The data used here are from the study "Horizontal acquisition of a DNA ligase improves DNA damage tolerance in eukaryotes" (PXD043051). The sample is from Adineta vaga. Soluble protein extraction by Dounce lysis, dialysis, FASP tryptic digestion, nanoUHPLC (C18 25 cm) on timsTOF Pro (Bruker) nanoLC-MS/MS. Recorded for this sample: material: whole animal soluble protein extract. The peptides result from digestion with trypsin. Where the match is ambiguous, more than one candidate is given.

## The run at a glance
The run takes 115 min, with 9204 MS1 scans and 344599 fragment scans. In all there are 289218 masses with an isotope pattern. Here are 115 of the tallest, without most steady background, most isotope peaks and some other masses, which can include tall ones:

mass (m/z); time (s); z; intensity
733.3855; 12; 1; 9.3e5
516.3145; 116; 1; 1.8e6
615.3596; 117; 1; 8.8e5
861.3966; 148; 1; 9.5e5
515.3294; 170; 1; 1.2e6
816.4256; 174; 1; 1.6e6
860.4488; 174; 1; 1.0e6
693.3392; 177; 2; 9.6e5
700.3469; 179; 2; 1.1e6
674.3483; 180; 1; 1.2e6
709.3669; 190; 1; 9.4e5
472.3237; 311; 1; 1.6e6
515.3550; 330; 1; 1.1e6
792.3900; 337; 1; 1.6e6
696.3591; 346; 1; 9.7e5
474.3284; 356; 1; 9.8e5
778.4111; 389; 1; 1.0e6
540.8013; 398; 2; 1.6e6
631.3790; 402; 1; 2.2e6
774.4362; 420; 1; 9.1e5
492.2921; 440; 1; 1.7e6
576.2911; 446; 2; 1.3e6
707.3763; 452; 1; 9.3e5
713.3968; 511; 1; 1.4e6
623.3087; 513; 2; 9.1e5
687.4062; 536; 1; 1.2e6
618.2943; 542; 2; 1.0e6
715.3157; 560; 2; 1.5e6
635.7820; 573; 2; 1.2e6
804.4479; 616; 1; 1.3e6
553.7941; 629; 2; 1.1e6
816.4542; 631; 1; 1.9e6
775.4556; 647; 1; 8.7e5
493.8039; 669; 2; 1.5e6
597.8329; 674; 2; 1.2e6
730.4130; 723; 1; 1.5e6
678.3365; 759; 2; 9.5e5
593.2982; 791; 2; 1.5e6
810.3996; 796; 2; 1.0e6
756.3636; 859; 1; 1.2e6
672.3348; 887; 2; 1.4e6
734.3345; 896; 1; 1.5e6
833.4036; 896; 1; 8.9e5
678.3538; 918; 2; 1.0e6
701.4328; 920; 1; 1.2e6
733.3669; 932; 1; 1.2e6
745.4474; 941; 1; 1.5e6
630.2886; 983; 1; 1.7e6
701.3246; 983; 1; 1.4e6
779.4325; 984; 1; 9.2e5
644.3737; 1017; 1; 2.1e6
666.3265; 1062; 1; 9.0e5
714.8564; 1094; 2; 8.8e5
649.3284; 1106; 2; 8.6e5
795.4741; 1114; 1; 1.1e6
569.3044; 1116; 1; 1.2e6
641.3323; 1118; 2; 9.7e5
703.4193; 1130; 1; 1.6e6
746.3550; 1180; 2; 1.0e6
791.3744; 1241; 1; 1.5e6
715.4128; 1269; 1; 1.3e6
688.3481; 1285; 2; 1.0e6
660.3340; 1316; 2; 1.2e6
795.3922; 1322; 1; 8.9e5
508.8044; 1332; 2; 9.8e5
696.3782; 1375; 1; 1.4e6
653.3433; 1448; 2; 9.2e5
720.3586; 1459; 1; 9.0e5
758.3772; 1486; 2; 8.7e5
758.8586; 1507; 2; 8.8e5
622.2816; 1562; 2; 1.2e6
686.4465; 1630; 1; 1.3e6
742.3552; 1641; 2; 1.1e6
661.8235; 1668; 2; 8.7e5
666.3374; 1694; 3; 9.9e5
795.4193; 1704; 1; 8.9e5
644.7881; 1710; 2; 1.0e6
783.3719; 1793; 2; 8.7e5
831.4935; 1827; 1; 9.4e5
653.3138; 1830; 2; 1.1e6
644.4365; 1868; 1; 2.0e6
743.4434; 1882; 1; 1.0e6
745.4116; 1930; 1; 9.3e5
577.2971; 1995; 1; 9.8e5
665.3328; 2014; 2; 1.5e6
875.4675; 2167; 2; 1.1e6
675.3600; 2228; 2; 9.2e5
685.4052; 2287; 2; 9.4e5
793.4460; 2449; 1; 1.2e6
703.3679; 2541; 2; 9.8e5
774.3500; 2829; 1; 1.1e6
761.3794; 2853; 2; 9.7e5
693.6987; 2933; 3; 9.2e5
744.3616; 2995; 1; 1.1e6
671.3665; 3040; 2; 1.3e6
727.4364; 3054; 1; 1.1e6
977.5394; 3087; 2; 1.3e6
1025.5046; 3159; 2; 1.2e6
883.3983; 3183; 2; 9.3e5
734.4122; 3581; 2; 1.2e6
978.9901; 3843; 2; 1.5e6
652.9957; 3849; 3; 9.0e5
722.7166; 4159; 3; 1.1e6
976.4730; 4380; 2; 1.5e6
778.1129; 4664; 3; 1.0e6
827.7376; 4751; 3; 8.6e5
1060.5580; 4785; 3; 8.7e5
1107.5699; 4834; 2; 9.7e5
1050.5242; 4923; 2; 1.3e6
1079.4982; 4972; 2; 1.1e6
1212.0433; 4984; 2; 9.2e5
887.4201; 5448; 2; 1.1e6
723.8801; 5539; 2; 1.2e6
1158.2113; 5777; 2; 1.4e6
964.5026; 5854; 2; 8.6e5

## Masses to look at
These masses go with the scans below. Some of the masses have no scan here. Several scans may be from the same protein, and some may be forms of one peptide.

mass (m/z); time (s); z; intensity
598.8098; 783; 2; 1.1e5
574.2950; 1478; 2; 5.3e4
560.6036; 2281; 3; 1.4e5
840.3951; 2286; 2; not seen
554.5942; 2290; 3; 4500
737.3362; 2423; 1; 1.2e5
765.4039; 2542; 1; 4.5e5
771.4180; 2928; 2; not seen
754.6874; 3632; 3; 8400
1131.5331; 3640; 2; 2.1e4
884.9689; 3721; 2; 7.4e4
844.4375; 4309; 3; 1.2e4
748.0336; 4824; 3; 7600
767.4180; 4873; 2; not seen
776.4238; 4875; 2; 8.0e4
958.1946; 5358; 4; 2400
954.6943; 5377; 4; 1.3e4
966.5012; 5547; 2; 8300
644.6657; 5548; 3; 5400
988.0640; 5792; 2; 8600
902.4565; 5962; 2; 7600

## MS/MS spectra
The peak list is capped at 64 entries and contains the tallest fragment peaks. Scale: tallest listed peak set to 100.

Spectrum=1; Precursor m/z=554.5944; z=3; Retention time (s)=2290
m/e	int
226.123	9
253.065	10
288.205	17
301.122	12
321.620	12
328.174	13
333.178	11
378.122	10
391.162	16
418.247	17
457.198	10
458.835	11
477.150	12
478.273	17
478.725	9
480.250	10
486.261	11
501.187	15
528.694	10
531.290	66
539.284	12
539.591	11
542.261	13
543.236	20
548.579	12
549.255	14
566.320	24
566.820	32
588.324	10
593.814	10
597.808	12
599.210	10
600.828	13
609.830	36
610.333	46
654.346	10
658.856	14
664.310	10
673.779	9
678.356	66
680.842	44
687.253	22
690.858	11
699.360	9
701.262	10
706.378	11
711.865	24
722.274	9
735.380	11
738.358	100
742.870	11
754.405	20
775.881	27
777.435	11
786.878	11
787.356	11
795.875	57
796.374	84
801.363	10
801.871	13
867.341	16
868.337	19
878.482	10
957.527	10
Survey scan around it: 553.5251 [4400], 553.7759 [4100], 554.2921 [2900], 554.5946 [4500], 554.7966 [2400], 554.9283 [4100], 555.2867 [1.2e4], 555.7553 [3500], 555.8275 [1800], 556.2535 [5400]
Ion assignments: 288.205 is y2; 531.290 is y4; 678.356 is y5; 777.435 is y6; 878.482 is y7; 566.320 is y9²⁺; 600.828 is y10²⁺; 680.842 is y11²⁺; 738.358 is y12²⁺; 795.875 is y13²⁺; 687.253 is b6; 957.527 is y8-H2O; 786.878 is y13-H2O²⁺; 787.356 is y13-NH3²⁺; 867.341 is b8-H2O; 868.337 is b8-NH3; 391.162 is int(FNE); 501.187 is int(DC[+57.0215]S[-18.0106]R); 566.820 is y9²⁺ iso1; 796.374 is y13²⁺ iso1
Possible identities:
  ADDC[+57.0215]S[-18.0106]RPTVFNEIR, probability 85%

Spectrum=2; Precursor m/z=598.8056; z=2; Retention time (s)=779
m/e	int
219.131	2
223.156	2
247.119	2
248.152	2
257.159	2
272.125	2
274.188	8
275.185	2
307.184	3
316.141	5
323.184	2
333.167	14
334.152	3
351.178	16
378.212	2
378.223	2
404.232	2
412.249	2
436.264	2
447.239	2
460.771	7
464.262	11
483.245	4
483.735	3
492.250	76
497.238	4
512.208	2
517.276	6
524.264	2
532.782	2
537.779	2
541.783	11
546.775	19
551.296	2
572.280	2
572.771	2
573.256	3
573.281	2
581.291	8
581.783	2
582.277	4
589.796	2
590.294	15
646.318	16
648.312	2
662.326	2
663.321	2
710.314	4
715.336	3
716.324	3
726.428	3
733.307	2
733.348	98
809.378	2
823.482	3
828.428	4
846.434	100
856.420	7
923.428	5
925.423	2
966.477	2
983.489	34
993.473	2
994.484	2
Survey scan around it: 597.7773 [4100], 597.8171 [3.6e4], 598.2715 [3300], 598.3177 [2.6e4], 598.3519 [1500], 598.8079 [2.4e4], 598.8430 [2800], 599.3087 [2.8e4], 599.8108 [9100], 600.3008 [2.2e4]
Ion assignments: 274.188 is y2; 517.276 is y4; 646.318 is y5; 733.348 is y6; 846.434 is y7; 983.489 is y8; 492.250 is y8²⁺; 541.783 is y9²⁺; 351.178 is b3; 464.262 is b4; 551.296 is b5; 923.428 is b8; 257.159 is y2-NH3; 715.336 is y6-H2O; 716.324 is y6-NH3; 828.428 is y7-H2O; 966.477 is y8-NH3; 483.245 is y8-H2O²⁺; 483.735 is y8-NH3²⁺; 532.782 is y9-H2O²⁺; 333.167 is b3-H2O; 334.152 is b3-NH3; 447.239 is b4-NH3; 662.326 is b6-H2O; 663.321 is b6-NH3; 323.184 is a3; 436.264 is a4; 589.796 is precursor-H2O²⁺; 590.294 is precursor-NH3²⁺
Possible identities:
  NVHLSENEVR, probability 99%

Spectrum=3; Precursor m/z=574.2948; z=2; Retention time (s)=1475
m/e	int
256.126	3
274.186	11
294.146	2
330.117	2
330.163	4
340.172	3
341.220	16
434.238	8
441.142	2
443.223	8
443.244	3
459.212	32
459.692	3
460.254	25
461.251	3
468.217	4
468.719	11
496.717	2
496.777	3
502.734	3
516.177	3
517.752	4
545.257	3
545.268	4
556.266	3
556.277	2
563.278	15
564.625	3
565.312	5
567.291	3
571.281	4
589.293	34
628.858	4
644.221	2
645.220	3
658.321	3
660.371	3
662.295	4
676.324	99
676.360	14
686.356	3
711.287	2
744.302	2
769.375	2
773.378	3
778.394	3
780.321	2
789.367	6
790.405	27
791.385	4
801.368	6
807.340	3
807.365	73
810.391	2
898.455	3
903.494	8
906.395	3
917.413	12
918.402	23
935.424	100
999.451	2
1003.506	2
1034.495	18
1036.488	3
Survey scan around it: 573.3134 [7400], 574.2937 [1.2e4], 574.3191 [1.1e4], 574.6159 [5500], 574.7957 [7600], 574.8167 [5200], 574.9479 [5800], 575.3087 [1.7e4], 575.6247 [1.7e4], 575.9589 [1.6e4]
Ion assignments: 274.186 is y2; 460.254 is y4; 589.293 is y5; 676.324 is y6; 807.365 is y7; 935.424 is y8; 468.217 is y8²⁺; 1034.495 is y9; 517.752 is y9²⁺; 341.220 is b3; 443.223 is y4-NH3; 571.281 is y5-H2O; 658.321 is y6-H2O; 789.367 is y7-H2O; 917.413 is y8-H2O; 918.402 is y8-NH3; 459.212 is y8-H2O²⁺
Possible identities:
  IVQMSEGEVR, probability 99%

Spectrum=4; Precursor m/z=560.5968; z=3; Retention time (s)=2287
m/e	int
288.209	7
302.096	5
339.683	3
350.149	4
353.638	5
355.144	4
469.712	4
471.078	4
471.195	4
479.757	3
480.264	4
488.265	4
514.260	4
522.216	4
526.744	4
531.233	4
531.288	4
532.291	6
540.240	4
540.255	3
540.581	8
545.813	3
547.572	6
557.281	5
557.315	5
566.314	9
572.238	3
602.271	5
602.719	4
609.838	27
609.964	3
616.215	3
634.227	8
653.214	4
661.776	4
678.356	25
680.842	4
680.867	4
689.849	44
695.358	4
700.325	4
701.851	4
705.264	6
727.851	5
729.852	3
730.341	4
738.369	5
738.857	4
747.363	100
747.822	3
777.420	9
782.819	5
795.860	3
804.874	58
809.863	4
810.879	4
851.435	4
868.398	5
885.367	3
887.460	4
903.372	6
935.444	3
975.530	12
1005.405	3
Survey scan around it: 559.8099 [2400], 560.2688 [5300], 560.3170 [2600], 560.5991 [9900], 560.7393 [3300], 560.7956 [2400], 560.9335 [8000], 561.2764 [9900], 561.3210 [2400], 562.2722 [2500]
Compared with scan 1, this peptide measures about 18.01 Da heavier. The peaks in common include that scan's y4, y5, y6 and y9²⁺. Shifted by that mass, divided by the ion's charge: that scan's b6 to 705.264, y10²⁺ to 609.838, y11²⁺ to 689.849, y12²⁺ to 747.363, y13²⁺ to 804.874.
Ion assignments: 531.288 is y4; 678.356 is y5; 339.683 is y5²⁺; 777.420 is y6; 975.530 is y8; 488.265 is y8²⁺; 566.314 is y9²⁺; 609.838 is y10²⁺; 689.849 is y11²⁺; 747.363 is y12²⁺; 804.874 is y13²⁺; 302.096 is b3; 705.264 is b6; 903.372 is b8; 514.260 is y4-NH3; 479.757 is y8-NH3²⁺; 557.315 is y9-H2O²⁺; 680.842 is y11-H2O²⁺; 738.369 is y12-H2O²⁺; 738.857 is y12-NH3²⁺; 795.860 is y13-H2O²⁺; 885.367 is b8-H2O
Possible identities:
  ADDC[+57.0215]SRPTVFNEIR, probability 99%

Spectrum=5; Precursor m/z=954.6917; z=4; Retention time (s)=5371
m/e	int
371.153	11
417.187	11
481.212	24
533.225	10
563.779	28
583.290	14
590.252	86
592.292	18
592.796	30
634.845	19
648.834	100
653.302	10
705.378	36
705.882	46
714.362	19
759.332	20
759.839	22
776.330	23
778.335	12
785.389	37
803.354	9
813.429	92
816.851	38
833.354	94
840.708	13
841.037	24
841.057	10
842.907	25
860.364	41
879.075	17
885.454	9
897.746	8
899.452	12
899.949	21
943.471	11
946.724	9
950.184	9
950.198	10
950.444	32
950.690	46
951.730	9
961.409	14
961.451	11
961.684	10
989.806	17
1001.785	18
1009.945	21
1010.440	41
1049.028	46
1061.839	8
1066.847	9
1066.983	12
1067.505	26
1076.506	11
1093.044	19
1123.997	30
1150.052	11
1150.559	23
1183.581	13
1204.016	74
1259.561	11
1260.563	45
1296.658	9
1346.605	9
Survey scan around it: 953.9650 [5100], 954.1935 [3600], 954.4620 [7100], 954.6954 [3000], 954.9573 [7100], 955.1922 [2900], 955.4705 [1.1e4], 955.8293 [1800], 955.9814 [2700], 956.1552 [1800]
Ion assignments: 533.225 is y4; 590.252 is y5; 776.330 is y6; 833.354 is y7; 417.187 is y7²⁺; 961.409 is y8; 481.212 is y8²⁺; 653.302 is y11²⁺; 759.332 is y13²⁺; 816.851 is y14²⁺; 860.364 is y15²⁺; 1009.945 is y17²⁺; 1123.997 is y19²⁺; 1204.016 is y20²⁺; 1260.563 is y21²⁺; 840.708 is y21³⁺; 1001.785 is y26³⁺; 714.362 is b6; 813.429 is b7; 563.779 is b10²⁺; 1183.581 is b11; 592.292 is b11²⁺; 1296.658 is b12; 648.834 is b12²⁺; 705.378 is b13²⁺; 785.389 is b14²⁺; 842.907 is b15²⁺; 899.452 is b16²⁺; 1049.028 is b18²⁺; 1150.052 is b20²⁺; 583.290 is b11-H2O²⁺; 950.198 is precursor-H2O⁴⁺; 950.444 is precursor-NH3⁴⁺; 705.882 is b13²⁺ iso1; 759.839 is y13²⁺ iso1; 841.037 is y21³⁺ iso1; 899.949 is b16²⁺ iso1; 950.690 is precursor-NH3⁴⁺ iso1; 1010.440 is y17²⁺ iso1; 1150.559 is b20²⁺ iso1
Possible identities:
  IMRPTDVPDTGLLC[+57.0215]DLLWSDPDKDTQGWGENDR, probability 99%

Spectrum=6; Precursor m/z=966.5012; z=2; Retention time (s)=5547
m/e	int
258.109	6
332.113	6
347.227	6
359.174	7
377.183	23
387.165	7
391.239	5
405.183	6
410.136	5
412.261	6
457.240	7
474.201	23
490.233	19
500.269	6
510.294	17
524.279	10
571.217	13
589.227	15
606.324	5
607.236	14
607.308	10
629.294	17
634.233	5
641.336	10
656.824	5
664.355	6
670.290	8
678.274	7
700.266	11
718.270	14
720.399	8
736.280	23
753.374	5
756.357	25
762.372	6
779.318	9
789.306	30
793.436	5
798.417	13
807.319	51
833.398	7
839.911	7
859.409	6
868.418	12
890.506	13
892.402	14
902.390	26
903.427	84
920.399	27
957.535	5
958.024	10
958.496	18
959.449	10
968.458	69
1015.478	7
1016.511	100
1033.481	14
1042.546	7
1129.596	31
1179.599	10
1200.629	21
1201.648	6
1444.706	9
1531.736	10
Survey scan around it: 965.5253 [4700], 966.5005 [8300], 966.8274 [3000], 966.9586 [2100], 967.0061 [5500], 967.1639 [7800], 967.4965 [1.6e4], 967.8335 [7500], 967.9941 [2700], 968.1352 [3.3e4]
Ion assignments: 391.239 is y3; 607.308 is y5; 720.399 is y6; 890.506 is y8; 457.240 is b4; 629.294 is b6; 762.372 is b14-H2O²⁺
Possible identities:
  KDNVGDQWVAVISEIMK, probability 90%

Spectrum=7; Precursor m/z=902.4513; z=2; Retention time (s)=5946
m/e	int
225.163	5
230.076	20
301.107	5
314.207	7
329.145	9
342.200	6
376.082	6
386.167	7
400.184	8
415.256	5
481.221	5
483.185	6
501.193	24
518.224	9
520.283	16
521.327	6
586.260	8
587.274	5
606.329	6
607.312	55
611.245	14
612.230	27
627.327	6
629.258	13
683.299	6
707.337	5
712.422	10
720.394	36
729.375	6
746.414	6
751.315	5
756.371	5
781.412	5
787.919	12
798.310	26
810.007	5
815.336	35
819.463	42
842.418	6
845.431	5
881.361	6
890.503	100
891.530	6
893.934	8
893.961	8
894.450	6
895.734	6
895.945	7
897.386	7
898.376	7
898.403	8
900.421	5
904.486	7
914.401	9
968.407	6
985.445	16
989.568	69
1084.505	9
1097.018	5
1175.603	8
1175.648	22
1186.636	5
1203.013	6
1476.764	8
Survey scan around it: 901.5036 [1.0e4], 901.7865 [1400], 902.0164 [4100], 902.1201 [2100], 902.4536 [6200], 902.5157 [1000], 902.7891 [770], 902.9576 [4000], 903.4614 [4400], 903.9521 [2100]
Relative to scan 6, this peptide measures about 128.10 Da lighter. Recurring here: scan 6's y5, y6 and y8. Moved by the same mass: scan 6's b4 to 329.145 (b3 here), b6 to 501.193 (b5 here).
Ion assignments: 520.283 is y4; 607.312 is y5; 720.394 is y6; 819.463 is y7; 890.503 is y8; 989.568 is y9; 1175.648 is y10; 787.919 is y14²⁺; 230.076 is b2; 329.145 is b3; 386.167 is b4; 501.193 is b5; 629.258 is b6; 815.336 is b7; 914.401 is b8; 985.445 is b9; 1084.505 is b10; 729.375 is y13-H2O²⁺; 483.185 is b5-H2O; 611.245 is b6-H2O; 612.230 is b6-NH3; 798.310 is b7-NH3; 968.407 is b9-NH3; 893.934 is precursor-NH3²⁺; 400.184 is int(VGDQ)
Possible identities:
  DNVGDQWVAVISEIMK, probability 99%

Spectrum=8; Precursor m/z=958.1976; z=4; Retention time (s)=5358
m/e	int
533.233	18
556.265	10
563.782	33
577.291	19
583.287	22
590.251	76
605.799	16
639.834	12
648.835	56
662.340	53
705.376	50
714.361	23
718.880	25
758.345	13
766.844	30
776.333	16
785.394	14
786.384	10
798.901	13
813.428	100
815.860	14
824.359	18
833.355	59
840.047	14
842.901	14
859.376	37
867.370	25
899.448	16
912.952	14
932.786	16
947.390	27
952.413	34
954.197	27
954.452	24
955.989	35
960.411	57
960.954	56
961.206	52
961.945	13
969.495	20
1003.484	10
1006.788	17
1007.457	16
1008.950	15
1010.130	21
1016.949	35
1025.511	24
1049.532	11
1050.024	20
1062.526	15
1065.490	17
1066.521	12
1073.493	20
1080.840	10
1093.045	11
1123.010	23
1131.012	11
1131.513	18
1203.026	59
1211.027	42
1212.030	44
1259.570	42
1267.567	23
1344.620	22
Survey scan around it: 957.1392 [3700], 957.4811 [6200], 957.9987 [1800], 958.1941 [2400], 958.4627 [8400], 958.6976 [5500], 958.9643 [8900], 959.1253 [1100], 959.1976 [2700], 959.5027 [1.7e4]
Ion assignments: 533.233 is y4; 590.251 is y5; 776.333 is y6; 833.355 is y7; 867.370 is y15²⁺; 960.411 is y16²⁺; 1016.949 is y17²⁺; 1073.493 is y18²⁺; 1131.012 is y19²⁺; 1211.027 is y20²⁺; 1267.567 is y21²⁺; 714.361 is b6; 813.428 is b7; 1025.511 is b9; 563.782 is b10²⁺; 648.835 is b12²⁺; 705.376 is b13²⁺; 785.394 is b14²⁺; 842.901 is b15²⁺; 899.448 is b16²⁺; 955.989 is b17²⁺; 1080.840 is b28³⁺; 583.287 is b11-H2O²⁺; 639.834 is b12-H2O²⁺; 1131.513 is y19²⁺ iso1
Possible identities:
  IMRPTDVPDTGLLC[+57.0215]DLLWSDPDKETQGWGENDR, probability 90%

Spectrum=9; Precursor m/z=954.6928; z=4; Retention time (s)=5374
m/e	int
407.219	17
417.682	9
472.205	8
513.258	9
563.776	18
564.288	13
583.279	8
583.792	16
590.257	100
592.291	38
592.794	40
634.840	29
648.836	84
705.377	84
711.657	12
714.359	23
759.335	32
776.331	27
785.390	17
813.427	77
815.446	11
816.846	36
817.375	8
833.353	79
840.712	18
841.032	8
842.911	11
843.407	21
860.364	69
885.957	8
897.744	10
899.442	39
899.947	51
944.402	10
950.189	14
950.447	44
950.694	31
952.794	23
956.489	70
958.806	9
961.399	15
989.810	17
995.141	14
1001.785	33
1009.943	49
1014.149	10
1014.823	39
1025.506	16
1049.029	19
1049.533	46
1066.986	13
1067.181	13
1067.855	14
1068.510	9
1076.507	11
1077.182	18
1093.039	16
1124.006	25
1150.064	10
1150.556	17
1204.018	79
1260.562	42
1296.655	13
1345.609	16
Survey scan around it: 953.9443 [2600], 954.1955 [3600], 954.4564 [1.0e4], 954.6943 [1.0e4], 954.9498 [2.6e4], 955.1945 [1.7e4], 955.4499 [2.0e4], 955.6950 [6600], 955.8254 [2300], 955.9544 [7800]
Same precursor as scan 5 and at about the same time. The peaks in common include that scan's y14²⁺, y15²⁺, y17²⁺, y19²⁺, y20²⁺, y21²⁺, y21³⁺ and y26³⁺.
Ion assignments: 590.257 is y5; 776.331 is y6; 833.353 is y7; 759.335 is y13²⁺; 816.846 is y14²⁺; 860.364 is y15²⁺; 1009.943 is y17²⁺; 1124.006 is y19²⁺; 1204.018 is y20²⁺; 1260.562 is y21²⁺; 840.712 is y21³⁺; 1345.609 is y23²⁺; 1001.785 is y26³⁺; 714.359 is b6; 813.427 is b7; 407.219 is b7²⁺; 1025.506 is b9; 513.258 is b9²⁺; 563.776 is b10²⁺; 592.291 is b11²⁺; 1296.655 is b12; 648.836 is b12²⁺; 705.377 is b13²⁺; 785.390 is b14²⁺; 842.911 is b15²⁺; 899.442 is b16²⁺; 1049.029 is b18²⁺; 1150.064 is b20²⁺; 995.141 is b26³⁺; 1014.149 is b27³⁺; 472.205 is y8-H2O²⁺; 950.189 is precursor-H2O⁴⁺; 950.447 is precursor-NH3⁴⁺; 592.794 is b11²⁺ iso1; 843.407 is b15²⁺ iso1; 899.947 is b16²⁺ iso1; 950.694 is precursor-NH3⁴⁺ iso1; 1049.533 is b18²⁺ iso1
Possible identities:
  IMRPTDVPDTGLLC[+57.0215]DLLWSDPDKDTQGWGENDR, probability 99%

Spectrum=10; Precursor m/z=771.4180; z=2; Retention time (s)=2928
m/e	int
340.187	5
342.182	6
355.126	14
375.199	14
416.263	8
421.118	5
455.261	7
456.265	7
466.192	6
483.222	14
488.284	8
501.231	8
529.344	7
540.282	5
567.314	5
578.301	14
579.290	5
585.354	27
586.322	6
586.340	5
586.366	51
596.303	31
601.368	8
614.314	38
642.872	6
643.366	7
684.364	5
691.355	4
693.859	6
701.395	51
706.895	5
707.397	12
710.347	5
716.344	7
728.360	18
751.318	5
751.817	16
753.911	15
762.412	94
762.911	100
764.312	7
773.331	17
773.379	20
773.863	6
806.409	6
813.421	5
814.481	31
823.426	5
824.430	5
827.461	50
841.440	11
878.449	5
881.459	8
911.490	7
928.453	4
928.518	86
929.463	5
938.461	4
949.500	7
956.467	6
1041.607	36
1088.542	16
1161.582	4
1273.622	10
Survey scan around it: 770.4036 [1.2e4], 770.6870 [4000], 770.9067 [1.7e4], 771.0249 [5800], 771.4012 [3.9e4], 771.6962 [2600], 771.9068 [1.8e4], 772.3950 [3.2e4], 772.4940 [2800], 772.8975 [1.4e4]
Ion assignments: 416.263 is y3; 529.344 is y4; 586.366 is y5; 701.395 is y6; 814.481 is y7; 928.518 is y8; 1041.607 is y9; 585.354 is y10²⁺; 642.872 is y11²⁺; 706.895 is y12²⁺; 501.231 is b4; 614.314 is b5; 728.360 is b6; 841.440 is b7; 956.467 is b8; 684.364 is b12²⁺; 911.490 is y8-NH3; 355.126 is b3-H2O; 483.222 is b4-H2O; 596.303 is b5-H2O; 710.347 is b6-H2O; 823.426 is b7-H2O; 938.461 is b8-H2O; 586.322 is a5; 762.412 is precursor-H2O²⁺; 762.911 is precursor-NH3²⁺
Possible identities:
  EQDKLNIDGIIQR, probability 99%

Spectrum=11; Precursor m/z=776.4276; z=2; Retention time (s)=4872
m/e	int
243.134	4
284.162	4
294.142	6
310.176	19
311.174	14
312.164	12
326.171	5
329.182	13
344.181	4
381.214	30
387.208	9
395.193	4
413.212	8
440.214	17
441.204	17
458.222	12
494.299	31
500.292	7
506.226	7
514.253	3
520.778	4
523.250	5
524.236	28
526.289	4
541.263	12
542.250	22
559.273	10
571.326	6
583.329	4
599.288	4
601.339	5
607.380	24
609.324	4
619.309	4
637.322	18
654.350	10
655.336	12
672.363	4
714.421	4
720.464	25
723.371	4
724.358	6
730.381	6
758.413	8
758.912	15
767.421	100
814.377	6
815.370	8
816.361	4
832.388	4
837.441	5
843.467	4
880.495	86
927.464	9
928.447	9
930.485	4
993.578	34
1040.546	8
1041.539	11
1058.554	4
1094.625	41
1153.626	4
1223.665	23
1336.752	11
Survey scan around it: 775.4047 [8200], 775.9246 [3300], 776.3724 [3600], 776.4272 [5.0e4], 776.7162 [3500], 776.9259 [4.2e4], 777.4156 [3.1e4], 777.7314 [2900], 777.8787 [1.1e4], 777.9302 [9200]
Ion assignments: 310.176 is y2; 381.214 is y3; 494.299 is y4; 607.380 is y5; 720.464 is y6; 880.495 is y7; 993.578 is y8; 1094.625 is y9; 1223.665 is y10; 1336.752 is y11; 329.182 is b3; 458.222 is b4; 559.273 is b5; 672.363 is b6; 832.388 is b7; 1058.554 is b9; 311.174 is b3-H2O; 440.214 is b4-H2O; 541.263 is b5-H2O; 542.250 is b5-NH3; 654.350 is b6-H2O; 655.336 is b6-NH3; 814.377 is b7-H2O; 927.464 is b8-H2O; 928.447 is b8-NH3; 1040.546 is b9-H2O; 1153.626 is b10-H2O; 767.421 is precursor-H2O²⁺; 243.134 is int(LE); 326.171 is int(LET-H2O); 344.181 is int(LET); 387.208 is int(IC[+57.0215]L); 500.292 is int(IC[+57.0215]LL)
Possible identities:
  QSLETIC[+57.0215]LLLAYK, probability 99%

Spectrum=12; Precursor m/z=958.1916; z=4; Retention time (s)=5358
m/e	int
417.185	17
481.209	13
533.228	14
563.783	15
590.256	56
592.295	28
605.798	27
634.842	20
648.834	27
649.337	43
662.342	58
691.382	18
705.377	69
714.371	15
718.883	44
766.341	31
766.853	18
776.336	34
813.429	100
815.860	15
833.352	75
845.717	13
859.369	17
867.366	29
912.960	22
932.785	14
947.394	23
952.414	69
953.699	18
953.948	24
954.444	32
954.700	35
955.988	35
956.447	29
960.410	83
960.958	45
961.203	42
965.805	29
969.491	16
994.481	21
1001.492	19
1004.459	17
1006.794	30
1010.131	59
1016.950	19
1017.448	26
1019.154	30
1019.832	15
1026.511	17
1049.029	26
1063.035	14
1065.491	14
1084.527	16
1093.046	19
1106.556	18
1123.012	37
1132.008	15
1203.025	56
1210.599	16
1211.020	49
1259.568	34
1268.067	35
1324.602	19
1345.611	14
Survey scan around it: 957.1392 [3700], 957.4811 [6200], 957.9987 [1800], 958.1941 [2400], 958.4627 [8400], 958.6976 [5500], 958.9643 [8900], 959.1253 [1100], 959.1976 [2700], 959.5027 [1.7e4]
The same precursor as scan 8 and at about the same time. The peaks in common include scan 8's y4, y5, y6, y7, y15²⁺, y16²⁺, y17²⁺ and y20²⁺.
Ion assignments: 533.228 is y4; 590.256 is y5; 776.336 is y6; 833.352 is y7; 417.185 is y7²⁺; 481.209 is y8²⁺; 766.341 is y13²⁺; 867.366 is y15²⁺; 960.410 is y16²⁺; 1016.950 is y17²⁺; 1211.020 is y20²⁺; 714.371 is b6; 813.429 is b7; 563.783 is b10²⁺; 592.295 is b11²⁺; 648.834 is b12²⁺; 705.377 is b13²⁺; 955.988 is b17²⁺; 1049.029 is b18²⁺; 953.699 is precursor-H2O⁴⁺; 953.948 is precursor-NH3⁴⁺; 649.337 is b12²⁺ iso1; 1017.448 is y17²⁺ iso1
Possible identities:
  IMRPTDVPDTGLLC[+57.0215]DLLWSDPDKETQGWGENDR, probability 90%

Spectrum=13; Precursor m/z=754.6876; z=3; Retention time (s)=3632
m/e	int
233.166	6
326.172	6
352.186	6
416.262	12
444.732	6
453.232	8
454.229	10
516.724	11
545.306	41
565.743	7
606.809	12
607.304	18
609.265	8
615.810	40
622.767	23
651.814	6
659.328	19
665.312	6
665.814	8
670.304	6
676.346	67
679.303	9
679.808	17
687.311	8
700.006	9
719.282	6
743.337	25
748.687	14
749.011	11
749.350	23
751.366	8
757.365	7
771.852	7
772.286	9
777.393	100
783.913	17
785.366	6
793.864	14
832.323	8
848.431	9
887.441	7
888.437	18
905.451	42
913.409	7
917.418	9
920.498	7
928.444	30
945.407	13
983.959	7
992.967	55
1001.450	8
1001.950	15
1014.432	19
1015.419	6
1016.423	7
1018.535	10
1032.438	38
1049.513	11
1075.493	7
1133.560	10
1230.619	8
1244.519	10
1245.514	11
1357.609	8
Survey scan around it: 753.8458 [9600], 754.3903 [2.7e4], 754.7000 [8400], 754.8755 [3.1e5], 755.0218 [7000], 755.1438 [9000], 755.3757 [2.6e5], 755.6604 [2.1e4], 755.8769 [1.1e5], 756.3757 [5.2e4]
Ion assignments: 416.262 is y3; 545.306 is y4; 676.346 is y5; 777.393 is y6; 905.451 is y7; 453.232 is y7²⁺; 1018.535 is y8; 1133.560 is y9; 1230.619 is y10; 615.810 is y10²⁺; 659.328 is y11²⁺; 1001.450 is y17²⁺; 832.323 is b7; 945.407 is b8; 1032.438 is b9; 516.724 is b9²⁺; 1244.519 is b11; 622.767 is b11²⁺; 1357.609 is b12; 679.303 is b12²⁺; 743.337 is b13²⁺; 793.864 is b14²⁺; 887.441 is y7-H2O; 606.809 is y10-H2O²⁺; 607.304 is y10-NH3²⁺; 1014.432 is b9-H2O; 670.304 is b12-H2O²⁺; 233.166 is a2; 917.418 is a8; 748.687 is precursor-H2O³⁺; 749.011 is precursor-NH3³⁺; 326.172 is int(PDL); 454.229 is int(PDLQ); 749.350 is precursor-NH3³⁺ iso1; 1001.950 is y17²⁺ iso1; 1245.514 is b11 iso1
Possible identities:
  IFC[+57.0215]C[+57.0215]HGGLSPDLQTMEQIR, probability 99%

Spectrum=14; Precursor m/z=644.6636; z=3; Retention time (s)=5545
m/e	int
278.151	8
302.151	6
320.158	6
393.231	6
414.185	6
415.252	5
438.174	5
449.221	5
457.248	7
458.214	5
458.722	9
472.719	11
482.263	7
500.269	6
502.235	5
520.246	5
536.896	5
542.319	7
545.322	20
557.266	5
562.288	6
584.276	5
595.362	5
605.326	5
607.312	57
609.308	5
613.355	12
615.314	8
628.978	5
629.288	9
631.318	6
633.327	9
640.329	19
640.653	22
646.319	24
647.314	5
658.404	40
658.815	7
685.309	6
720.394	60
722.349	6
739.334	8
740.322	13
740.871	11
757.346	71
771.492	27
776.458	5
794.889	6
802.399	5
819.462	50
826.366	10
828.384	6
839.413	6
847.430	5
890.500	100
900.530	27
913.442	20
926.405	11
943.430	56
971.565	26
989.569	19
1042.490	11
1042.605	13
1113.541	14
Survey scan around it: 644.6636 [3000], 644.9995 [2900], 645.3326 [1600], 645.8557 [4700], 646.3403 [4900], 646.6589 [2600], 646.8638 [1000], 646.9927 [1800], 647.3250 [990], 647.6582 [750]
Same neutral mass as scan 6, at another charge and at about the same time. Shared peaks include that scan's b6, y5, y6 and y8.
Ion assignments: 278.151 is y2; 607.312 is y5; 720.394 is y6; 819.462 is y7; 890.500 is y8; 989.569 is y9; 629.288 is b6; 757.346 is b7; 943.430 is b8; 1042.490 is b9; 1113.541 is b10; 557.266 is b10²⁺; 971.565 is y9-H2O; 739.334 is b7-H2O; 740.322 is b7-NH3; 926.405 is b8-NH3
Possible identities:
  KDNVGDQWVAVISEIMK, probability 90%

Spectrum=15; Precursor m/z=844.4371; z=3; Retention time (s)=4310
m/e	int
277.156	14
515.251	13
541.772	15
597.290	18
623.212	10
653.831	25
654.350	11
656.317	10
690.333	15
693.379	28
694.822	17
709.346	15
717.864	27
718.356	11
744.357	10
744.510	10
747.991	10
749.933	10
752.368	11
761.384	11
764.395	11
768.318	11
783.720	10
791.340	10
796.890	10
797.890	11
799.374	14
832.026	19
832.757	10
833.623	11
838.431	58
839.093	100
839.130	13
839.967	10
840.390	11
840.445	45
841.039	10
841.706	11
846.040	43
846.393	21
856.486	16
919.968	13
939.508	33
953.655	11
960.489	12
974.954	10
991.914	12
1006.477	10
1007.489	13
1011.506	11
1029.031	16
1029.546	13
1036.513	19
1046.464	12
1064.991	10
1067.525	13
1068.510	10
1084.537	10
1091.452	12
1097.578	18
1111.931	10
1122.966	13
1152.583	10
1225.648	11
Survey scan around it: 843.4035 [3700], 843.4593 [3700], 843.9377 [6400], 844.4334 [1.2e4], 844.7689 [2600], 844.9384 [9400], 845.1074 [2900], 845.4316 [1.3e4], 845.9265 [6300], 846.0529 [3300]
Ion assignments: 693.379 is y7; 840.445 is y8; 939.508 is y9; 1097.578 is y11; 1225.648 is y12; 597.290 is b10²⁺; 653.831 is b11²⁺; 717.864 is b12²⁺; 761.384 is b13²⁺; 796.890 is b14²⁺; 919.968 is b16²⁺; 709.346 is b12-NH3²⁺; 752.368 is b13-H2O²⁺; 838.431 is precursor-H2O³⁺
Possible identities:
  QTFVHDISHQLQSAVFSSGLTTK, probability 90%

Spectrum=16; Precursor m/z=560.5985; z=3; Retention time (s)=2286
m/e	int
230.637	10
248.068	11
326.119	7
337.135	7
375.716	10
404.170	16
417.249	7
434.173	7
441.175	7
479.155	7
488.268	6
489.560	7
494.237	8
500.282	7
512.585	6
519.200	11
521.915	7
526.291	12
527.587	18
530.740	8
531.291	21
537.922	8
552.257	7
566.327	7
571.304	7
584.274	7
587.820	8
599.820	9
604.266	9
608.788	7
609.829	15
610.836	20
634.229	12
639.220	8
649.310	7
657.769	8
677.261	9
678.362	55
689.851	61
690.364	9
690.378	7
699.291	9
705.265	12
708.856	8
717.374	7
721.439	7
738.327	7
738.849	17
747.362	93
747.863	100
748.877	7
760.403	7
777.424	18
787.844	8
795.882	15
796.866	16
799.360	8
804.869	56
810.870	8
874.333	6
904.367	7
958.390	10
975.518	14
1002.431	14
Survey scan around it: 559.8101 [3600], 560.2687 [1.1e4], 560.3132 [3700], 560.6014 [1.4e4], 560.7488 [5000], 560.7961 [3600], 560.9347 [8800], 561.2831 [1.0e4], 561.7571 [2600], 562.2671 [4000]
The same precursor as scan 4 and at about the same time. The peaks in common include that scan's y6, y8, y8²⁺, y9²⁺, y10²⁺, y11²⁺, y12²⁺ and y13²⁺.
Ion assignments: 417.249 is y3; 531.291 is y4; 678.362 is y5; 777.424 is y6; 975.518 is y8; 488.268 is y8²⁺; 566.327 is y9²⁺; 609.829 is y10²⁺; 689.851 is y11²⁺; 747.362 is y12²⁺; 804.869 is y13²⁺; 705.265 is b6; 1002.431 is b9; 760.403 is y6-NH3; 738.849 is y12-NH3²⁺; 795.882 is y13-H2O²⁺; 248.068 is int(C[+57.0215]S); 404.170 is int(C[+57.0215]SR); 519.200 is int(DC[+57.0215]SR); 747.863 is y12²⁺ iso1
Possible identities:
  ADDC[+57.0215]SRPTVFNEIR, probability 99%

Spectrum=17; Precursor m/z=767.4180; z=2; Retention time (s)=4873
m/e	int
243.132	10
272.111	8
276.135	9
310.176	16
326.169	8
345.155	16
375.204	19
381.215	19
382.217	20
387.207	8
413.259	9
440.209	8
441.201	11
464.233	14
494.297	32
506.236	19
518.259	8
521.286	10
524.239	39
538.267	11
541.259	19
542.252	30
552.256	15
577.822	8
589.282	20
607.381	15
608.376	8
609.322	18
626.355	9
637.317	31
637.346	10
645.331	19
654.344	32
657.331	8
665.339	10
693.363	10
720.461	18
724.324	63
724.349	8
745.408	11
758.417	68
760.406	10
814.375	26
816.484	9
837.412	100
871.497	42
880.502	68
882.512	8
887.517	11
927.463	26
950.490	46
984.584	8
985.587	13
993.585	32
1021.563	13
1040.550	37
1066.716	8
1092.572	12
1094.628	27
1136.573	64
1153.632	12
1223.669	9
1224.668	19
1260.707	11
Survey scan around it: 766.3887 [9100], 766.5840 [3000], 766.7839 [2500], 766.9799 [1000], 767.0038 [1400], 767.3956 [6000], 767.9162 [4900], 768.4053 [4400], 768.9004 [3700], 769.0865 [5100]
Compared with scan 11, this peptide measures about 18.02 Da lighter. Shared peaks include that scan's y3, y4, y5, y6, y7, y8, y9 and y10. Shifted by that mass: that scan's b4 to 440.209, b5 to 541.259, b6 to 654.344, b7 to 814.375, b9 to 1040.550.
Ion assignments: 310.176 is y2; 381.215 is y3; 494.297 is y4; 607.381 is y5; 720.461 is y6; 880.502 is y7; 993.585 is y8; 1094.628 is y9; 1223.669 is y10; 440.209 is b4; 541.259 is b5; 654.344 is b6; 814.375 is b7; 927.463 is b8; 1040.550 is b9; 1153.632 is b10; 1224.668 is b11; 524.239 is b5-NH3; 637.317 is b6-NH3; 626.355 is a6; 758.417 is precursor-H2O²⁺; 243.132 is int(LE); 387.207 is int(IC[+57.0215]L)
Possible identities:
  QS[-18.0106]LETIC[+57.0215]LLLAYK, probability 85%

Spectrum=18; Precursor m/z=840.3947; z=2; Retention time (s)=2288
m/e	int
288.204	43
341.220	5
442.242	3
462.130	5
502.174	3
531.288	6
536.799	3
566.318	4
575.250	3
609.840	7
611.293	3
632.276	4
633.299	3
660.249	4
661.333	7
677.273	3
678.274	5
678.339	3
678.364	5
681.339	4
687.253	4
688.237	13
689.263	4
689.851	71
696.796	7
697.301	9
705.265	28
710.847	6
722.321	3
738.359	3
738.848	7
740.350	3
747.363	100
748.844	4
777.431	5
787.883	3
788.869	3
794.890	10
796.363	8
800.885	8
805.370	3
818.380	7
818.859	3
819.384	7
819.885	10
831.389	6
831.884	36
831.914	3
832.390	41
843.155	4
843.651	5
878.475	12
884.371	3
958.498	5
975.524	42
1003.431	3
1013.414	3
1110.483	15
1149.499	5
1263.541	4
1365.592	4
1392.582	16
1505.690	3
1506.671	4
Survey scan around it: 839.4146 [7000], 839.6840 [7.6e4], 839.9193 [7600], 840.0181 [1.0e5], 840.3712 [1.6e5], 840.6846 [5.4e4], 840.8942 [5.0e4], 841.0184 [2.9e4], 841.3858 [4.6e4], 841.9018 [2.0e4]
The same neutral mass as scan 16, at another charge and at about the same time. The peaks in common include scan 16's y4, y5, y6, y8, y9²⁺, y10²⁺, y11²⁺ and y12²⁺.
Ion assignments: 288.204 is y2; 531.288 is y4; 678.364 is y5; 777.431 is y6; 878.475 is y7; 975.524 is y8; 566.318 is y9²⁺; 609.840 is y10²⁺; 689.851 is y11²⁺; 747.363 is y12²⁺; 462.130 is b4; 705.265 is b6; 1149.499 is b10; 575.250 is b10²⁺; 1263.541 is b11; 632.276 is b11²⁺; 1392.582 is b12; 696.796 is b12²⁺; 1505.690 is b13; 661.333 is y5-NH3; 958.498 is y8-NH3; 681.339 is y11-NH3²⁺; 738.359 is y12-H2O²⁺; 738.848 is y12-NH3²⁺; 796.363 is y13-NH3²⁺; 687.253 is b6-H2O; 688.237 is b6-NH3; 677.273 is a6; 831.389 is precursor-H2O²⁺; 831.884 is precursor-NH3²⁺; 442.242 is int(SRPT); 697.301 is b12²⁺ iso1; 832.390 is precursor-NH3²⁺ iso1
Possible identities:
  ADDC[+57.0215]SRPTVFNEIR, probability 99%

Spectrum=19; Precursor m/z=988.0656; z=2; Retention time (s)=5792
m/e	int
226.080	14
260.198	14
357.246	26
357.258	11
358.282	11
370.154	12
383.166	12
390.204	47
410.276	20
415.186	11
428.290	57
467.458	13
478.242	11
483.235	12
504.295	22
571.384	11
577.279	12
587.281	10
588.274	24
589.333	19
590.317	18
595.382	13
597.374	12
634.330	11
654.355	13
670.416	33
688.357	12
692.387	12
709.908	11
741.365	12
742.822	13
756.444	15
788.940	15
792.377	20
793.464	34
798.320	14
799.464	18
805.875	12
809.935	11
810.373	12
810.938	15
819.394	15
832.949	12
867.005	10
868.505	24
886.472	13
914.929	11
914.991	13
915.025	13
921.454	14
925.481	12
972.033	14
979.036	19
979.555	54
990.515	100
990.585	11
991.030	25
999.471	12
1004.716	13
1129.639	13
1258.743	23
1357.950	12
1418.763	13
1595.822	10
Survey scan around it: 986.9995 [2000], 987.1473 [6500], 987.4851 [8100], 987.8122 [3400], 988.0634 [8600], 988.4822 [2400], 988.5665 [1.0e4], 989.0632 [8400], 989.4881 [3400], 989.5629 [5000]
Ion assignments: 260.198 is y2; 357.246 is y3; 428.290 is y4; 670.416 is y6; 793.464 is y14²⁺; 867.005 is y15²⁺; 390.204 is b3; 590.317 is b5; 1418.763 is b12; 410.276 is y4-H2O; 915.025 is y16-NH3²⁺; 979.036 is precursor-H2O²⁺; 979.555 is precursor-NH3²⁺
Possible identities:
  EIFLSQPILLELEAPLK + a sodium ion in place of a proton (+21.982 Da) (site open), probability 90%

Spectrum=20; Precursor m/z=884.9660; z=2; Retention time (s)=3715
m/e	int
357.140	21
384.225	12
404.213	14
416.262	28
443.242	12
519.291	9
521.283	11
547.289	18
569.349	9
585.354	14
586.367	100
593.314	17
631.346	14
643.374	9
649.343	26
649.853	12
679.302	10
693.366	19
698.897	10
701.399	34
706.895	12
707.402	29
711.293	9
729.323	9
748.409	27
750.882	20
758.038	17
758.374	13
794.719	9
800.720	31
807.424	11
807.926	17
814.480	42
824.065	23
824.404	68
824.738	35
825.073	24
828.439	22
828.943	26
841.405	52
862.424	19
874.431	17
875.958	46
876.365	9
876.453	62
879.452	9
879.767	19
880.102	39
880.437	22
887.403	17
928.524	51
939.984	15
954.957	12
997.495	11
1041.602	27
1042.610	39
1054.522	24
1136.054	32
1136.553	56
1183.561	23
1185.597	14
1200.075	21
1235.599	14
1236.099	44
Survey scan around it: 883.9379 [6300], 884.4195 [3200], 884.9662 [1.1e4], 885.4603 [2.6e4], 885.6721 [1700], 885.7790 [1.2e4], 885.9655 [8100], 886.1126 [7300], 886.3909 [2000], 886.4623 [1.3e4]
Compared with scan 10, this peptide measures about 227.10 Da heavier. The peaks in common include scan 10's y3, y5, y6, y7, y8, y9, y10²⁺ and y12²⁺. Moved by the same mass: scan 10's b5 to 841.405 (b7 here), b8 to 1183.561 (b10 here).
Ion assignments: 416.262 is y3; 586.367 is y5; 701.399 is y6; 814.480 is y7; 928.524 is y8; 1041.602 is y9; 585.354 is y10²⁺; 706.895 is y12²⁺; 828.439 is y14²⁺; 357.140 is b3; 841.405 is b7; 1183.561 is b10; 711.293 is b6-NH3; 875.958 is precursor-H2O²⁺; 876.453 is precursor-NH3²⁺; 828.943 is y14²⁺ iso1
Possible identities:
  [+42.0106]-ANEQDKLNIDGIIQR, probability 99%

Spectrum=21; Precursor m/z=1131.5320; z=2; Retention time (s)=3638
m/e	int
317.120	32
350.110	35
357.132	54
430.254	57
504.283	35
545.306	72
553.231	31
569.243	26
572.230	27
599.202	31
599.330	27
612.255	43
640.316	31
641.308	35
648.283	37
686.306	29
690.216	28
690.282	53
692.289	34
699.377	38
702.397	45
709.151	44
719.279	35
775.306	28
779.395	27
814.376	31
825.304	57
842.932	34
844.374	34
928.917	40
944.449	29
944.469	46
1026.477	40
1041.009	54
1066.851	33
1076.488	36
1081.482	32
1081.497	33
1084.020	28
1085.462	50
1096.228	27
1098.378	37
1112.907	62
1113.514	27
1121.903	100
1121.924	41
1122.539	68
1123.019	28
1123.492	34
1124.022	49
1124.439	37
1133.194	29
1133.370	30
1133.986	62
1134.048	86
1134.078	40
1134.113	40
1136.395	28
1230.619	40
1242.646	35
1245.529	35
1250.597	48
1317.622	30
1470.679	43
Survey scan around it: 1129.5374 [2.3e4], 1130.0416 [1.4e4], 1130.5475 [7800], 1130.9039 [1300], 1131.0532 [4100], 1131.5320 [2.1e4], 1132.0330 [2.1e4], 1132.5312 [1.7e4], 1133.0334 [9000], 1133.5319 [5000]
Ion assignments: 545.306 is y4; 1230.619 is y10; 1317.622 is y11; 775.306 is b6; 1122.539 is precursor-H2O²⁺; 1123.019 is precursor-NH3²⁺
Possible identities:
  IFC[+57.0215]C[+57.0215]HGGLSPDLQTMEQIR, probability 60%

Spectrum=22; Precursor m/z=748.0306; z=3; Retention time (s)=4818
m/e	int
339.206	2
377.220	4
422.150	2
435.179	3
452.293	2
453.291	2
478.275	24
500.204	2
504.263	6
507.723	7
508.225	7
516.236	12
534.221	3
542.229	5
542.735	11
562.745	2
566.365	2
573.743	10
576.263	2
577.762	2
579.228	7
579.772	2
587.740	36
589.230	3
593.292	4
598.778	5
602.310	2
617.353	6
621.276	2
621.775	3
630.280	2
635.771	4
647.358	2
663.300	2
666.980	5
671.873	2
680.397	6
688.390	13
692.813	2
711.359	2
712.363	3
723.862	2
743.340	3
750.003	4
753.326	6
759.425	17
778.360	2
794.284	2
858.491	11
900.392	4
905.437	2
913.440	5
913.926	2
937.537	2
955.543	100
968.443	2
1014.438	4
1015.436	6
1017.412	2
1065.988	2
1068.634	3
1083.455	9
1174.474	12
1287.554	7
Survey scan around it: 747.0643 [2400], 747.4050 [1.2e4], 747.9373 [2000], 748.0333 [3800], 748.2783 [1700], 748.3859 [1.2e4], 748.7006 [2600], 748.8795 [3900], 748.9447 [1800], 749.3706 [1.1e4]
Ion assignments: 504.263 is y4; 617.353 is y5; 688.390 is y6; 759.425 is y7; 858.491 is y8; 955.543 is y9; 1068.634 is y10; 377.220 is b3; 478.275 is b4; 593.292 is b5; 753.326 is b6; 900.392 is b7; 1014.438 is b8; 507.723 is b8²⁺; 1174.474 is b9; 587.740 is b9²⁺; 1287.554 is b10; 692.813 is b11²⁺; 937.537 is y9-H2O; 576.263 is b5-NH3; 579.228 is b9-NH3²⁺; 635.771 is b10-NH3²⁺; 339.206 is int(PVAA); 422.150 is int(C[+57.0215]FN); 508.225 is b8²⁺ iso1
Possible identities:
  KTFTDC[+57.0215]FNC[+57.0215]LPVAAIIDEK, probability 99%

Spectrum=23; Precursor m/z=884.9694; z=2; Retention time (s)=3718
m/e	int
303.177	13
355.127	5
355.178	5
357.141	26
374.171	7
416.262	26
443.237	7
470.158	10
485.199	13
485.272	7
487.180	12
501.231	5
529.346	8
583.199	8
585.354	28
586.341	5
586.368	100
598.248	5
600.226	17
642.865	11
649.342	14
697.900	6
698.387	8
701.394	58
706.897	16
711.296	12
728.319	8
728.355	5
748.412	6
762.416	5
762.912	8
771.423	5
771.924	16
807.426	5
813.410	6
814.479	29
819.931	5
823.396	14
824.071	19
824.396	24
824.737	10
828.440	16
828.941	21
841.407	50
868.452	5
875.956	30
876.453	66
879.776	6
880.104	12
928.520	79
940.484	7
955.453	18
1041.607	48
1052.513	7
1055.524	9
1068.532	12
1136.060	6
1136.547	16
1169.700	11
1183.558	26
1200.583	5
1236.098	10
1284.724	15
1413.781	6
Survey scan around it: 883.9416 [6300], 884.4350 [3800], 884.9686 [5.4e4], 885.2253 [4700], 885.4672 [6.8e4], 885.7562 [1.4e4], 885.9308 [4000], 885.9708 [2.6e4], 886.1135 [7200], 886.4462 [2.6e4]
The same precursor as scan 20 and at about the same time. Recurring here: scan 20's y5, y6, y7, y8, y9, y10²⁺, y12²⁺ and y14²⁺.
Ion assignments: 303.177 is y2; 416.262 is y3; 529.346 is y4; 586.368 is y5; 701.394 is y6; 814.479 is y7; 928.520 is y8; 1041.607 is y9; 1169.700 is y10; 585.354 is y10²⁺; 1284.724 is y11; 642.865 is y11²⁺; 706.897 is y12²⁺; 771.423 is y13²⁺; 828.440 is y14²⁺; 357.141 is b3; 485.199 is b4; 600.226 is b5; 728.319 is b6; 841.407 is b7; 955.453 is b8; 1068.532 is b9; 1183.558 is b10; 698.387 is y12-NH3²⁺; 762.416 is y13-H2O²⁺; 762.912 is y13-NH3²⁺; 819.931 is y14-NH3²⁺; 583.199 is b5-NH3; 711.296 is b6-NH3; 823.396 is b7-H2O; 813.410 is a7; 875.956 is precursor-H2O²⁺; 876.453 is precursor-NH3²⁺; 485.272 is int(QDKL); 487.180 is int(NEQD); 501.231 is int(EQDK); 828.941 is y14²⁺ iso1
Possible identities:
  [+42.0106]-ANEQDKLNIDGIIQR, probability 99%

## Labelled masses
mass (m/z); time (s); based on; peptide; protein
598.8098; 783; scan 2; NVHLSENEVR; Serine/threonine-protein phosphatase (A0A813X2S4)
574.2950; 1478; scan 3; IVQMSEGEVR; a variant or close relative of Serine/threonine-protein phosphatase (A0A813X2S4)
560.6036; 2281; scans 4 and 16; ADDC[+57.0215]SRPTVFNEIR; Sodefrin repeats A (B3G3Z6)
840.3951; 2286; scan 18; ADDC[+57.0215]SRPTVFNEIR; Sodefrin repeats A (B3G3Z6)
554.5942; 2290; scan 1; ADDC[+57.0215]S[-18.0106]RPTVFNEIR; Sodefrin repeats A (B3G3Z6)
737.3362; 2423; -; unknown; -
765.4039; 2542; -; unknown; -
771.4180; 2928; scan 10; EQDKLNIDGIIQR; Serine/threonine-protein phosphatase (A0A813X2S4)
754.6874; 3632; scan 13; IFC[+57.0215]C[+57.0215]HGGLSPDLQTMEQIR; a variant or close relative of Serine/threonine-protein phosphatase (A0A813X2S4)
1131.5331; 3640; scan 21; IFC[+57.0215]C[+57.0215]HGGLSPDLQTMEQIR (uncertain); a variant or close relative of Serine/threonine-protein phosphatase (A0A813X2S4), if the peptide is right
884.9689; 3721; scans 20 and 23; [+42.0106]-ANEQDKLNIDGIIQR; Serine/threonine-protein phosphatase (A0A813X2S4)
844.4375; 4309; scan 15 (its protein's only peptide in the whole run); QTFVHDISHQLQSAVFSSGLTTK; Transmembrane protein 115 (A0A816AY30) (rests on one peptide)
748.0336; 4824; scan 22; KTFTDC[+57.0215]FNC[+57.0215]LPVAAIIDEK; Serine/threonine-protein phosphatase (A0A813X2S4)
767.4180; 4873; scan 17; QS[-18.0106]LETIC[+57.0215]LLLAYK; Serine/threonine-protein phosphatase (A0A813X2S4)
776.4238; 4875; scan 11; QSLETIC[+57.0215]LLLAYK; Serine/threonine-protein phosphatase (A0A813X2S4)
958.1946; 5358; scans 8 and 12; IMRPTDVPDTGLLC[+57.0215]DLLWSDPDKETQGWGENDR; a variant or close relative of Serine/threonine-protein phosphatase (A0A813X2S4)
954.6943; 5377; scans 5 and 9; IMRPTDVPDTGLLC[+57.0215]DLLWSDPDKDTQGWGENDR; a variant or close relative of Serine/threonine-protein phosphatase (A0A813X2S4)
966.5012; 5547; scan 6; KDNVGDQWVAVISEIMK; HDAg domain-containing protein (A0A819CY88)
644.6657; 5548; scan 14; KDNVGDQWVAVISEIMK; HDAg domain-containing protein (A0A819CY88)
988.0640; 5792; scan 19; EIFLSQPILLELEAPLK and a sodium ion in place of a proton (+21.982 Da), position not fixed by the fragments; Serine/threonine-protein phosphatase (A0A813X2S4)
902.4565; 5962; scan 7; DNVGDQWVAVISEIMK; HDAg domain-containing protein (A0A819CY88)

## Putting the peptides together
- Scans 2, 3, 5, 8, 9, 10, 11, 12, 13, 17, 19, 20, 22 and 23: 10 peptides of Serine/threonine-protein phosphatase (EDS130_LOCUS10575, A0A813X2S4, Adineta ricciae) or of its close relatives. Scan 21 may belong here too.
- Scans 6, 7 and 14: 2 peptides of HDAg domain-containing protein (IZO911_LOCUS40140, A0A819CY88, Adineta steineri). These scans cover residues 93-109 of its 527 residues.